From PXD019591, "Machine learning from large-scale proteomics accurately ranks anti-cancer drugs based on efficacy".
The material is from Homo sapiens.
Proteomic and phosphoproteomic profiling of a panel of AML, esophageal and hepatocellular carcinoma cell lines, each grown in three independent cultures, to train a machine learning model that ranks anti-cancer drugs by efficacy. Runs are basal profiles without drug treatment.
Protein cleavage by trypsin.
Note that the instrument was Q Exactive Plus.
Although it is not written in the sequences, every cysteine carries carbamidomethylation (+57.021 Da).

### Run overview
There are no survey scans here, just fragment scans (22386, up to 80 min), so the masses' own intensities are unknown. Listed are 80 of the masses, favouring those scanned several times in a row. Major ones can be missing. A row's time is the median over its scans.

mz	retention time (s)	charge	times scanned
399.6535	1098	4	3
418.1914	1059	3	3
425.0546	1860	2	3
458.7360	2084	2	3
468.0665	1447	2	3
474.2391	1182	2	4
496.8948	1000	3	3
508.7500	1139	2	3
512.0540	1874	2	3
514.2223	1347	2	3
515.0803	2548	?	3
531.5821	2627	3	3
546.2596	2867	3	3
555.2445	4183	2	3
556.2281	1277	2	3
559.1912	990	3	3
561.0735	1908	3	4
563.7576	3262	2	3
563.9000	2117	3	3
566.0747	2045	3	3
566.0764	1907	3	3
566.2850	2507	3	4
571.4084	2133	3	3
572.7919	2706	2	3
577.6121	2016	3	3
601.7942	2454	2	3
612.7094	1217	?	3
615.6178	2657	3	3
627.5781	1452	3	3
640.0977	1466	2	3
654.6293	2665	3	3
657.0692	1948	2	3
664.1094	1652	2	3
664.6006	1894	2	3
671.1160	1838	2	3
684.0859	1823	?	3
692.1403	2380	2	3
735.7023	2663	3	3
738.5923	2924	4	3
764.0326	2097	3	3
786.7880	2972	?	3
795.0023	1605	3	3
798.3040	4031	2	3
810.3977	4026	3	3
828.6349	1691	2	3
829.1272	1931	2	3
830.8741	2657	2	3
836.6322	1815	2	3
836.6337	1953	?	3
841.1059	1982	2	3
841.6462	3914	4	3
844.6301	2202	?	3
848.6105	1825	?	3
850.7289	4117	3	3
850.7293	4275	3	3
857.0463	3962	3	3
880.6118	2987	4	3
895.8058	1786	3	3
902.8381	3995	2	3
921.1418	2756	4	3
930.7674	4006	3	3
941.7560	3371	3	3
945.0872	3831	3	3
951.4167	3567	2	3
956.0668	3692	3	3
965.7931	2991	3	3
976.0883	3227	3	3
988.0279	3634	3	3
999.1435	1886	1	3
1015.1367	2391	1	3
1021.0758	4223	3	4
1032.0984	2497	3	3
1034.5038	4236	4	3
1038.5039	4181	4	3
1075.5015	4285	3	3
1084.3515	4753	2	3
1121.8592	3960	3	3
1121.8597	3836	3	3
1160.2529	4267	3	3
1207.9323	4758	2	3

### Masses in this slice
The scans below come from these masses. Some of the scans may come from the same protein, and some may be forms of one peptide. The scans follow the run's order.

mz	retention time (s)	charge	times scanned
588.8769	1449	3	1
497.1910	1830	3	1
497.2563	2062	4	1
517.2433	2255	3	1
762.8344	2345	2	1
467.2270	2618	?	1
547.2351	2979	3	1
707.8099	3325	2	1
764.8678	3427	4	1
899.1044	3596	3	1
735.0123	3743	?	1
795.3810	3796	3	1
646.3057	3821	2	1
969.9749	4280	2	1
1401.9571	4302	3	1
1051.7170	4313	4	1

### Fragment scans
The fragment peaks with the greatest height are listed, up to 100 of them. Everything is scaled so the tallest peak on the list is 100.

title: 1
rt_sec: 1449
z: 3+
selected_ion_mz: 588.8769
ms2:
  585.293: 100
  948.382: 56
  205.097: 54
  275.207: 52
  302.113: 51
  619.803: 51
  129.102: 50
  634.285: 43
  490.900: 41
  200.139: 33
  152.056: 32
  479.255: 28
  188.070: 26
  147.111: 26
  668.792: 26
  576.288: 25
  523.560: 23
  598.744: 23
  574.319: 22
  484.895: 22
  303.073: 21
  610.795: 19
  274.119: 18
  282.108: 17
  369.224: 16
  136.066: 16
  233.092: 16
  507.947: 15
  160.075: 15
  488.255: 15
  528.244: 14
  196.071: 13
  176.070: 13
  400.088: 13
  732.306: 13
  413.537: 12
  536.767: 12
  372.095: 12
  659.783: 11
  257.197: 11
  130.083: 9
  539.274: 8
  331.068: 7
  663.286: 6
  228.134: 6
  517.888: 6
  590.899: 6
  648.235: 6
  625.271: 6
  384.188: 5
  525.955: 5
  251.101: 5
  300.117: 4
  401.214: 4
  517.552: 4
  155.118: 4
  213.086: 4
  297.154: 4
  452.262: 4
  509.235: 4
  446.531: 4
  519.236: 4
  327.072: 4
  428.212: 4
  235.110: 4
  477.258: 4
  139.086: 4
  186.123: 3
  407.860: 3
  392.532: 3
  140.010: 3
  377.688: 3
What it could be:
  S(ph)YS(ph)PDGKES(ph)PSDKK (0.95)
Interpreted peaks: 129.10 y1-H2O | 140.01 a1 | 147.11 y1 | 233.09 b2-H3PO4 | 257.20 y2-H2O | 275.21 y2 | 282.11 internal-PSD-H2O | 300.12 internal-PSD | 303.07 a2 | 331.07 b2 | 400.09 b3-H3PO4 | 428.21 internal-PSDK | 477.26 y4 | 479.26 y9-H3PO4²⁺ | 519.24 y9-H2O²⁺ | 528.24 y9²⁺ | 536.77 y10-H3PO4²⁺ | 574.32 y5 | 585.29 y11-H3PO4²⁺ | 625.27 y11-H2O²⁺ | 634.29 y11²⁺ | 668.79 y12-H3PO4²⁺

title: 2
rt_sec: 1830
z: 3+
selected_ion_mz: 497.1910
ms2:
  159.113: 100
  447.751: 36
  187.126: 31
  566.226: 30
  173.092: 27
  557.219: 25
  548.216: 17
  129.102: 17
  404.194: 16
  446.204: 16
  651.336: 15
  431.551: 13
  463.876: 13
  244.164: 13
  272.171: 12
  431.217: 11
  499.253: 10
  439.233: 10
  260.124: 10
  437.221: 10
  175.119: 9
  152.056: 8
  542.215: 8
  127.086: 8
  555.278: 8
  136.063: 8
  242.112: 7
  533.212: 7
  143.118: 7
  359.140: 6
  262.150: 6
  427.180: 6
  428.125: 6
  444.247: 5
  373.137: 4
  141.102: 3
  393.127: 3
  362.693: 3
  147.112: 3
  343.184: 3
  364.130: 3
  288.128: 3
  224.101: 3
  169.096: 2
What it could be: none found

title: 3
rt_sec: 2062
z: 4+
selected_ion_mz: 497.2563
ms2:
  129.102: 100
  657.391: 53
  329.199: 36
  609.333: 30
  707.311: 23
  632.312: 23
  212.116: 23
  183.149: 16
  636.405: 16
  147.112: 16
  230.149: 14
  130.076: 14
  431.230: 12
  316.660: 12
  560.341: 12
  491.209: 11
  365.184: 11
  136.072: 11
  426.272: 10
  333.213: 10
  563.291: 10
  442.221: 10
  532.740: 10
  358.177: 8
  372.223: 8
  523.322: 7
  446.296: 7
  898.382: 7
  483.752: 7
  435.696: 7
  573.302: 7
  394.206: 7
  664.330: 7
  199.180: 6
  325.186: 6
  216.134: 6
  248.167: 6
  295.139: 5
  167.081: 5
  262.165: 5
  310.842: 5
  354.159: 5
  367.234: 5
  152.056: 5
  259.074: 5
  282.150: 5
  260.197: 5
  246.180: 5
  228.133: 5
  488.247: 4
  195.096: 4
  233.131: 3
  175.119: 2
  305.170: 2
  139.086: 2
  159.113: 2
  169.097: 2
What it could be:
  TKPPRPDS(ph)PATTPNISVK (0.90)
Interpreted peaks: 129.10 y1-H2O | 147.11 y1 | 230.15 b2 | 246.18 y2 | 325.19 internal-PNI | 329.20 y6²⁺ | 333.21 y3 | 431.23 b8-H3PO4²⁺ | 446.30 y4 | 560.34 y5 | 563.29 internal-PPRPD | 657.39 y6

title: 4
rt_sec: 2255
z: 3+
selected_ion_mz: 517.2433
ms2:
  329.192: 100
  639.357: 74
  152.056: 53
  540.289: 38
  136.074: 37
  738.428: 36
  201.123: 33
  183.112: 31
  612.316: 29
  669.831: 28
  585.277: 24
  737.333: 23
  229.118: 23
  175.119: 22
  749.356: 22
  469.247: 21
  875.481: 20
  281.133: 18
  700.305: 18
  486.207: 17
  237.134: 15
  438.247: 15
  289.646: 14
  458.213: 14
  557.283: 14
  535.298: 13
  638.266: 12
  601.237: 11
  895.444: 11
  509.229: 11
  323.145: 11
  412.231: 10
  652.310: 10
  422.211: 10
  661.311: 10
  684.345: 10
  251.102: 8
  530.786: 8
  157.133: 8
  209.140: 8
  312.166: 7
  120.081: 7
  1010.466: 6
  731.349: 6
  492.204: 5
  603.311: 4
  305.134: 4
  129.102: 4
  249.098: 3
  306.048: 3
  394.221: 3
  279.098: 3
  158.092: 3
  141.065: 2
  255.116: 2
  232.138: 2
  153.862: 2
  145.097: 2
What it could be:
  LDYGQHVVAGT(ph)PGR (0.99)
Interpreted peaks: 136.07 Imm-Y | 158.09 y1-NH3 | 175.12 y1 | 201.12 a2 | 209.14 internal-HV-CO | 229.12 b2 | 232.14 y2 | 237.13 internal-HV | 251.10 internal-DY-CO | 279.10 internal-DY | 312.17 y3-NH3 | 323.15 internal-GQH | 329.19 y3 | 412.23 y4-H3PO4 | 422.21 internal-GQHV | 438.25 y9-H3PO4²⁺ | 469.25 y5-H3PO4 | 486.21 internal-YGQH | 530.79 y11-H3PO4²⁺ | 540.29 y6-H3PO4 | 612.32 y12-H3PO4²⁺ | 638.27 y6 | 639.36 y7-H3PO4 | 661.31 y12²⁺ | 669.83 y13-H3PO4²⁺ | 737.33 y7 | 738.43 y8-H3PO4 | 875.48 y9-H3PO4

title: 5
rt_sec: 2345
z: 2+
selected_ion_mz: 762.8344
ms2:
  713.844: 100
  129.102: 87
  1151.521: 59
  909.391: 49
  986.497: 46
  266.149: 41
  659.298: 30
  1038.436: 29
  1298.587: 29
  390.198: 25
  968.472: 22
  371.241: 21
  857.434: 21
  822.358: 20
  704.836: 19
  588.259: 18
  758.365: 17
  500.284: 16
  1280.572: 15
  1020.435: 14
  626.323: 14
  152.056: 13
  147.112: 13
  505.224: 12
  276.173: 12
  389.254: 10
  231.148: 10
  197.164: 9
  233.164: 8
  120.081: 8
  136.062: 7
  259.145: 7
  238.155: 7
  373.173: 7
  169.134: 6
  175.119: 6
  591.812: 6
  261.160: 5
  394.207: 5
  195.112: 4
What it could be:
  KFLESYAT(ph)DNEK (0.99)
Interpreted peaks: 120.08 Imm-F | 129.10 y1-H2O | 147.11 y1 | 233.16 internal-FL-CO | 259.15 b2-NH3 | 261.16 internal-FL | 276.17 b2 | 371.24 b3-H2O | 373.17 y3-NH3 | 389.25 b3 | 390.20 y3 | 500.28 b4-H2O | 505.22 y4 | 588.26 y5-H3PO4 | 659.30 y6-H3PO4 | 713.84 prec-H3PO4²⁺ | 822.36 y7-H3PO4 | 909.39 y8-H3PO4 | 1020.44 b8 | 1038.44 y9-H3PO4 | 1280.57 b11-H3PO4 | 1298.59 y11-H3PO4

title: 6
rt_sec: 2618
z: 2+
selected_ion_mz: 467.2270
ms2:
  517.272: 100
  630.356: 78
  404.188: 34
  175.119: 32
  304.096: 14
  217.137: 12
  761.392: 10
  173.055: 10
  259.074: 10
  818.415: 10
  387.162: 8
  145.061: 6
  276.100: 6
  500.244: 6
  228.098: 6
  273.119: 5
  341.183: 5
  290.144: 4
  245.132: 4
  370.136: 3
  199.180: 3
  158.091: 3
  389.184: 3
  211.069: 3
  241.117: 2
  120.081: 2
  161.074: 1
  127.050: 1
What it could be:
  DGMIQVDR (0.65)
  DMGIQVDR (0.10)
Interpreted peaks for the leading candidate: 145.06 a2 | 158.09 y1-NH3 | 173.06 b2 | 175.12 y1 | 217.14 internal-MI-CO | 245.13 internal-MI | 273.12 y2-NH3 | 276.10 a3 | 290.14 y2 | 304.10 b3 | 500.24 y4-NH3 | 517.27 y4 | 630.36 y5 | 761.39 y6 | 818.42 y7

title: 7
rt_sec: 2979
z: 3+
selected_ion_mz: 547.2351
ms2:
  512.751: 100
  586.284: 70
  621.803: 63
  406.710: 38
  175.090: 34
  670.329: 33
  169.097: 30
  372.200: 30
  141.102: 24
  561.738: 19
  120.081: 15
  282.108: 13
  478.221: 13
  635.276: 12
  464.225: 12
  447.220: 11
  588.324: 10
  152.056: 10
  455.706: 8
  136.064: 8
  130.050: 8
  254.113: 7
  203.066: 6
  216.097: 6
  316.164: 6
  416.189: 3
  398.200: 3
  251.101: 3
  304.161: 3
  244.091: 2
What it could be:
  DSPAFPDS(ph)PWRER (0.99)
Interpreted peaks: 120.08 Imm-F | 141.10 internal-PA-CO | 169.10 internal-PA | 203.07 b2 | 282.11 b3-H2O | 304.16 y2 | 316.16 internal-PAF | 372.20 y5²⁺ | 406.71 y6-H3PO4²⁺ | 455.71 y6²⁺ | 464.23 y7-H3PO4²⁺ | 512.75 y8-H3PO4²⁺ | 561.74 y8²⁺ | 586.28 y9-H3PO4²⁺ | 621.80 y10-H3PO4²⁺ | 635.28 y9²⁺ | 670.33 y11-H3PO4²⁺

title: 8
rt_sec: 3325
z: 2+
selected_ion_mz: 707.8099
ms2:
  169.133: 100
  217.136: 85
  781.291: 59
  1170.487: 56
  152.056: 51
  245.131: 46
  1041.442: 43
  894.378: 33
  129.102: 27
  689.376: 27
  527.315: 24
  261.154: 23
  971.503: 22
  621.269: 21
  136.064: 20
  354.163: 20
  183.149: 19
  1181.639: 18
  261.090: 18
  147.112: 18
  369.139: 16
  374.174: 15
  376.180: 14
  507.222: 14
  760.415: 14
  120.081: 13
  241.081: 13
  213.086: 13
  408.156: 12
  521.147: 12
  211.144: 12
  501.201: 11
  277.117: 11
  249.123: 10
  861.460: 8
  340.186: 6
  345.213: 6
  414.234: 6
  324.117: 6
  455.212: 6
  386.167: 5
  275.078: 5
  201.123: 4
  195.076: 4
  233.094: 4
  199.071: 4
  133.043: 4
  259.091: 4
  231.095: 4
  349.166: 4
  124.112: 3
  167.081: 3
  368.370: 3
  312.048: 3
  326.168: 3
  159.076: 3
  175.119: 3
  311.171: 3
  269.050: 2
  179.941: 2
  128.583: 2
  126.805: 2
What it could be:
  LMEFLCNMDNK (0.99)
Interpreted peaks: 120.08 Imm-F | 129.10 y1-H2O | 133.04 Imm-C(cam) | 147.11 y1 | 217.14 a2 | 233.09 internal-ME-CO | 245.13 b2 | 249.12 internal-EF-CO | 261.09 internal-ME | 261.15 y2 | 275.08 internal-CN | 277.12 internal-EF | 374.17 b3 | 376.18 y3 | 408.16 internal-MEF | 507.22 y4 | 521.15 internal-CNMD | 621.27 y5 | 781.29 y6 | 894.38 y7 | 1041.44 y8 | 1170.49 y9

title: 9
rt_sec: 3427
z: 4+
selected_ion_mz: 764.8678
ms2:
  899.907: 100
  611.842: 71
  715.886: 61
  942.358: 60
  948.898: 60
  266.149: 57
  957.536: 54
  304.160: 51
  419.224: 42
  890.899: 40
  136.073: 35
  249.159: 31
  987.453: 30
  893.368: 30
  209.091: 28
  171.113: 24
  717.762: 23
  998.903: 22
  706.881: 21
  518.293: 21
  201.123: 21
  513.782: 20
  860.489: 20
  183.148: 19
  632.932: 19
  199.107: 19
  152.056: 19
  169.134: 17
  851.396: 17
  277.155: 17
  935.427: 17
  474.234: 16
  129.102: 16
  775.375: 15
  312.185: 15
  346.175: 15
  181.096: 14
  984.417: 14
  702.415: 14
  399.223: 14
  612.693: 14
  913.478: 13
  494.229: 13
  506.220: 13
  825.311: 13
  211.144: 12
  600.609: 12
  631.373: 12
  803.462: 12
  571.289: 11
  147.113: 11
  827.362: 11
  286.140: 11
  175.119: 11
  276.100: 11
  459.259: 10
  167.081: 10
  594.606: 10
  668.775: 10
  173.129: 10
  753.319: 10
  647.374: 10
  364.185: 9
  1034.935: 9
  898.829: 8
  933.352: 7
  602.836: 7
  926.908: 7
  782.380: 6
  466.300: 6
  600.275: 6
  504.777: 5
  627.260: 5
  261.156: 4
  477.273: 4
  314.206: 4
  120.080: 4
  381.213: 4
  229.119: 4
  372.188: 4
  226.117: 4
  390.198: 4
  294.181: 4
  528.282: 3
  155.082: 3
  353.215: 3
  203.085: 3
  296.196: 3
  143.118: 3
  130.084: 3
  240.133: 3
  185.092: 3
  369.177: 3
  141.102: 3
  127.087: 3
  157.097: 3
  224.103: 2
What it could be:
  LYSLLGIDLTAPSNNS(ph)SPRDSPCKENK (0.30)
  LYSLLGIDLTAPSNNSS(ph)PRDSPCKENK (0.25)
  LYSLLGIDLTAPS(ph)NNSSPRDSPCKENK (0.25)
  LYSLLGIDLTAPSNNSSPRDS(ph)PCKENK (0.20)
Interpreted peaks for the leading candidate: 129.10 y1-H2O | 130.08 y1-NH3 | 136.07 Imm-Y | 147.11 y1 | 249.16 a2 | 261.16 y2 | 277.16 b2 | 286.14 internal-GID | 296.20 internal-SLL-H2O | 314.21 internal-SLL | 346.18 b3-H2O | 364.19 b3 | 372.19 y3-H2O | 390.20 y3 | 399.22 internal-LGID | 459.26 b4-H2O | 477.27 b4 | 518.29 y4 | 632.93 y16³⁺ | 647.37 b6 | 775.38 y6 | 899.91 y16-H3PO4²⁺ | 935.43 y17-H3PO4²⁺ | 948.90 y16²⁺ | 984.42 y17²⁺ | 1034.94 y18²⁺

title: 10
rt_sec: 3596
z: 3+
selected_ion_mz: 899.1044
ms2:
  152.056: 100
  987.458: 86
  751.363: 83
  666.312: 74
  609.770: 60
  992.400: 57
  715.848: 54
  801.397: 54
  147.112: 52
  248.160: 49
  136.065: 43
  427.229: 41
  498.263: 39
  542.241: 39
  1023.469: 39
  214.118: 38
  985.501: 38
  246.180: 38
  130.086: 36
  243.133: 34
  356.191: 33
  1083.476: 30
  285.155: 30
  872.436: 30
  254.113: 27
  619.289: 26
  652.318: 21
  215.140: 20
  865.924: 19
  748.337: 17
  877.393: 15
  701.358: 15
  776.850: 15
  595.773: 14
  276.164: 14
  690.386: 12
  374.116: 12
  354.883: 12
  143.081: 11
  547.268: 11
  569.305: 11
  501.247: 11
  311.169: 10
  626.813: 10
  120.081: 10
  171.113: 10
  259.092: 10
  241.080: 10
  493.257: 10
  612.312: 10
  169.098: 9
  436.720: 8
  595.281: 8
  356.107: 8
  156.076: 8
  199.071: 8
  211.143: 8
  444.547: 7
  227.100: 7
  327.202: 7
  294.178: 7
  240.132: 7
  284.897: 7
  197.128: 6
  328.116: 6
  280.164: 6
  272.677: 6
What it could be:
  AAAAAAAATM(ox)ALAAPS(ph)SPTPESPTMLTK (0.25)
  AAAAAAAATMALAAPSSPTPES(ph)PTM(ox)LTK (0.25)
  AAAAAAAATMALAAPSS(ph)PTPESPTM(ox)LTK (0.10)
  AAAAAAAATMALAAPSSPT(ph)PESPTM(ox)LTK (0.10)
Interpreted peaks for the leading candidate: 130.09 y1-NH3 | 143.08 b2 | 147.11 y1 | 214.12 b3 | 240.13 internal-AAP | 248.16 y2 | 285.16 b4 | 327.20 internal-ALAA | 356.19 b5 | 427.23 b6 | 493.26 y9-H2O²⁺ | 498.26 b7 | 569.31 b8 | 690.39 y6 | 776.85 y14²⁺ | 985.50 y9-H2O

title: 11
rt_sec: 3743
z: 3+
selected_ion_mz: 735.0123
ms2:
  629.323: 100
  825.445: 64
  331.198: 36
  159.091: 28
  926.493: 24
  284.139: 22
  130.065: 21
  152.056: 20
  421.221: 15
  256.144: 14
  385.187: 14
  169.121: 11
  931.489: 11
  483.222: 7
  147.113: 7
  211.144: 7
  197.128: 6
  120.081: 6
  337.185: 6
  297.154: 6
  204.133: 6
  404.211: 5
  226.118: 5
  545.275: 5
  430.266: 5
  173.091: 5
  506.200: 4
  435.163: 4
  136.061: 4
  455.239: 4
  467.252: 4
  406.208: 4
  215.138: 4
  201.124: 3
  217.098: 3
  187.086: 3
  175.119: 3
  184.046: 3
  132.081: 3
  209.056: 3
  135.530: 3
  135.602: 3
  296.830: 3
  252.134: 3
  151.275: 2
What it could be:
  APS(ph)VASSWQPWTPVPQAGEK (0.85)
Interpreted peaks: 147.11 y1 | 159.09 Imm-W | 197.13 internal-PV | 226.12 internal-QP | 256.14 internal-PW-CO | 284.14 internal-PW | 297.15 internal-PQA | 337.19 b4-H3PO4 | 385.19 internal-PWT | 404.21 y4 | 435.16 b4 | 455.24 y9-NH3²⁺ | 483.22 internal-PQAGE | 506.20 b5 | 629.32 y6 | 825.45 y8 | 926.49 y9

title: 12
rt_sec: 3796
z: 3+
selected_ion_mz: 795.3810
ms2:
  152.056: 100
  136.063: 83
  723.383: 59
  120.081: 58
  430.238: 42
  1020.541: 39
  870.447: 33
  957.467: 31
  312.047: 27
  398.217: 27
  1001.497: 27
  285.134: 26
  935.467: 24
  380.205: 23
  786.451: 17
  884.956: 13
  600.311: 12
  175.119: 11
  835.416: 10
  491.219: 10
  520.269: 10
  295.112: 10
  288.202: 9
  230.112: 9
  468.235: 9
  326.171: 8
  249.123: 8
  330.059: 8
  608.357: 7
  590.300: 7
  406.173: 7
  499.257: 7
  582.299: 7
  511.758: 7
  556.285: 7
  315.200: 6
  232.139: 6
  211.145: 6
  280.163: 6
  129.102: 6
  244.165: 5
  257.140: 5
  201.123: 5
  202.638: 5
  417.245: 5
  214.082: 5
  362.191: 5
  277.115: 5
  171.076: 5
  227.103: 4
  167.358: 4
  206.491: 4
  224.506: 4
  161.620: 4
What it could be:
  HFLPLDFSTQVNSSLTS(ph)PTGR (0.95)
Interpreted peaks: 120.08 Imm-F | 175.12 y1 | 201.12 internal-SL | 211.15 internal-LP | 230.11 internal-TQ | 232.14 y2 | 257.14 a2 | 285.13 b2 | 326.17 internal-PLD | 362.19 b6²⁺ | 380.21 b3-H2O | 398.22 b3 | 430.24 y4 | 499.26 y5-H3PO4 | 600.31 y6-H3PO4 | 608.36 b5 | 723.38 b6 | 835.42 b15-NH3²⁺ | 870.45 b7 | 957.47 b8 | 1001.50 y10-H3PO4

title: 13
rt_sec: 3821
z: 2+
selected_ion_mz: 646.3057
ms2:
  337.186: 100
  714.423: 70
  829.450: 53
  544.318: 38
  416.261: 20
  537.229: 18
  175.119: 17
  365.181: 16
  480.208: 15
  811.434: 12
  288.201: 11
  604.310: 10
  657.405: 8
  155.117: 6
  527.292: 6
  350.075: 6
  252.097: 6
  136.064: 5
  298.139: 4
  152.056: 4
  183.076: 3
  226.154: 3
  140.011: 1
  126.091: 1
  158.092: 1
What it could be:
  (pyro)-QAS(ph)LDGLQQLR (0.99)
Interpreted peaks: 158.09 y1-NH3 | 175.12 y1 | 183.08 b2 | 252.10 b3-H3PO4 | 288.20 y2 | 350.08 b3 | 365.18 b4-H3PO4 | 416.26 y3 | 480.21 b5-H3PO4 | 527.29 y4-NH3 | 537.23 b6-H3PO4 | 544.32 y4 | 657.41 y5 | 714.42 y6 | 811.43 y7-H2O | 829.45 y7

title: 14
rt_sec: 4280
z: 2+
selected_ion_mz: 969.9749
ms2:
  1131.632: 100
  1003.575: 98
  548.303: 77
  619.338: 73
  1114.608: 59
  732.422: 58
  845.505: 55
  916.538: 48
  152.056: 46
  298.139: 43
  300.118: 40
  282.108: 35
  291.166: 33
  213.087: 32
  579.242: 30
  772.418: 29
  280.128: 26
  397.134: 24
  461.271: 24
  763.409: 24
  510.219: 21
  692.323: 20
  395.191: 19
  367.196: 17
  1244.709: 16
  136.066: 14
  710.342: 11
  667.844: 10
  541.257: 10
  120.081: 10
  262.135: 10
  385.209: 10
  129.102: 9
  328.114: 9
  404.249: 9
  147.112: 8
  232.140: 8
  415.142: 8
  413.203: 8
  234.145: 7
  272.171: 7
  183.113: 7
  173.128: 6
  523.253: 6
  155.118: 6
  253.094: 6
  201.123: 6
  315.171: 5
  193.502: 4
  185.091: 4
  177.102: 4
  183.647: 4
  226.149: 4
What it could be:
  S(ph)IDPDSIQSALLASGLGSK (0.95)
Interpreted peaks: 129.10 y1-H2O | 147.11 y1 | 173.13 internal-SI-CO | 183.11 b2-H3PO4 | 185.09 internal-DP-CO | 201.12 internal-SI | 213.09 internal-DP | 234.15 y2 | 253.09 a2 | 282.11 internal-PDS-H2O | 291.17 y3 | 298.14 b3-H3PO4 | 300.12 internal-PDS | 328.11 internal-DPD | 395.19 b4-H3PO4 | 404.25 y4 | 413.20 internal-PDSI | 415.14 internal-DPDS | 461.27 y5 | 510.22 b5-H3PO4 | 541.26 internal-PDSIQ | 548.30 y6 | 619.34 y7 | 732.42 y8 | 763.41 y16-H2O²⁺ | 772.42 y16²⁺ | 845.51 y9 | 916.54 y10 | 1003.58 y11 | 1114.61 y12-NH3 | 1131.63 y12 | 1244.71 y13

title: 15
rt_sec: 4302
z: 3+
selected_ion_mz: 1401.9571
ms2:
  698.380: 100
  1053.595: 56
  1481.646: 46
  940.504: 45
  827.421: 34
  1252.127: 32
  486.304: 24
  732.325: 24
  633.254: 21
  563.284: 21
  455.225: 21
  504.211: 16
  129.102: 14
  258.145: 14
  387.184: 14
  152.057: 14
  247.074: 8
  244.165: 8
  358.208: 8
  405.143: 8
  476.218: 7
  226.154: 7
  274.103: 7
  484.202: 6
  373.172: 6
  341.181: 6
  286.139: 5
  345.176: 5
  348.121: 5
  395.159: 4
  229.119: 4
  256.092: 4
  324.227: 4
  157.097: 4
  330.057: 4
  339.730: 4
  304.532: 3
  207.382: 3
What it could be:
  MDTGVEVSDIGS(ph)QDAPIILSDS(ph)EEEEMIILEPDKNPK (0.20)
  MDTGVEVSDIGS(ph)QDAPIILS(ph)DSEEEEMIILEPDKNPK (0.20)
  MDTGVEVSDIGSQDAPIILS(ph)DS(ph)EEEEMIILEPDKNPK (0.15)
  MDTGVEVS(ph)DIGSQDAPIILSDS(ph)EEEEMIILEPDKNPK (0.10)
Interpreted peaks for the leading candidate: 129.10 y1-H2O | 157.10 internal-GV | 226.15 y2-H2O | 229.12 internal-VE | 244.17 y2 | 247.07 b2 | 256.09 internal-DTG-H2O | 258.15 internal-TGV | 274.10 internal-DTG | 286.14 internal-GVE | 324.23 internal-PII | 341.18 y3-NH3 | 348.12 b3 | 358.21 y3 | 373.17 internal-DTGV | 387.18 internal-TGVE | 405.14 b4 | 455.23 internal-PDKN | 476.22 a5 | 486.30 y4 | 504.21 b5 | 633.25 b6 | 698.38 y6 | 732.33 b7 | 827.42 y7 | 940.50 y8 | 1053.60 y9

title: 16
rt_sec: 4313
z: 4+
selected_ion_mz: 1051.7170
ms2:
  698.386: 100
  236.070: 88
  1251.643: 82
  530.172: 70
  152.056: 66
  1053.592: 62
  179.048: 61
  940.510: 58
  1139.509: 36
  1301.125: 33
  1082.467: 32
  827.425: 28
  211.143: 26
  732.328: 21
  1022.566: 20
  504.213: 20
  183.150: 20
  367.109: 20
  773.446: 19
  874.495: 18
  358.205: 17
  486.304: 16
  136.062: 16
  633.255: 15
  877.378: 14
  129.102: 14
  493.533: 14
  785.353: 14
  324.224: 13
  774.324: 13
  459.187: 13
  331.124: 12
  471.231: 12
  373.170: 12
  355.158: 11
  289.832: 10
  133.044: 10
What it could be:
  MDTGVEVSDIGSQDAPIILS(ph)DS(ph)EEEEMIILEPDKNPK (0.85)
Interpreted peaks: 129.10 y1-H2O | 331.12 internal-SQD | 358.21 y3 | 373.17 internal-DTGV | 486.30 y4 | 504.21 b5 | 633.26 b6 | 698.39 y6 | 732.33 b7 | 827.43 y7 | 940.51 y8 | 1053.59 y9 | 1139.51 y19-H3PO4²⁺ | 1301.13 y22-H3PO4²⁺

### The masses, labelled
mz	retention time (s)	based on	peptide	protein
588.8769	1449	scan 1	S(ph)YS(ph)PDGKES(ph)PSDKK	MATR3
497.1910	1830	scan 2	no label	-
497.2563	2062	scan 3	TKPPRPDS(ph)PATTPNISVK	ELF1
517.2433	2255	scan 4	LDYGQHVVAGT(ph)PGR	EIF4A3
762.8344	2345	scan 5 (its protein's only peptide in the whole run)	KFLESYAT(ph)DNEK	UPF3B (rests on one peptide)
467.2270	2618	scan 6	DGMIQVDR (uncertain)	-
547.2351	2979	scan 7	DSPAFPDS(ph)PWRER	INCENP
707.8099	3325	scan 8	LMEFLCNMDNK	INCENP
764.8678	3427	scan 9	LYSLLGIDLTAPSNNS(ph)SPRDSPCKENK (site uncertain)	SBNO1
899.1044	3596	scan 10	AAAAAAAATM(ox)ALAAPS(ph)SPTPESPTMLTK (only a guess)	INCENP, if the peptide is right
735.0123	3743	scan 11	APS(ph)VASSWQPWTPVPQAGEK	PLEKHA2
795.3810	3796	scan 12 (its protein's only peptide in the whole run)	HFLPLDFSTQVNSSLTS(ph)PTGR	RXRA (rests on one peptide)
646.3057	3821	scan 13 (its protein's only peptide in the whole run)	(pyro)-QAS(ph)LDGLQQLR	TBC1D25 (rests on one peptide)
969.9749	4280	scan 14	S(ph)IDPDSIQSALLASGLGSK	SBNO1
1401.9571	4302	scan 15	MDTGVEVSDIGS(ph)QDAPIILSDS(ph)EEEEMIILEPDKNPK (only a guess)	EXOSC9, if the peptide is right
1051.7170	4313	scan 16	MDTGVEVSDIGSQDAPIILS(ph)DS(ph)EEEEMIILEPDKNPK	EXOSC9

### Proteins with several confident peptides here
- Scans 7 and 8: 2 peptides of Inner centromere protein (INCENP, Q9NQS7). These scans cover residues 19-29 and 268-280 of its 918 residues. Scan 10 may belong here too.
- Scans 9 and 14: 2 peptides of Protein strawberry notch homolog 1 (SBNO1, A3KN83). These scans cover residues 677-703 and 794-812 of its 1393 residues.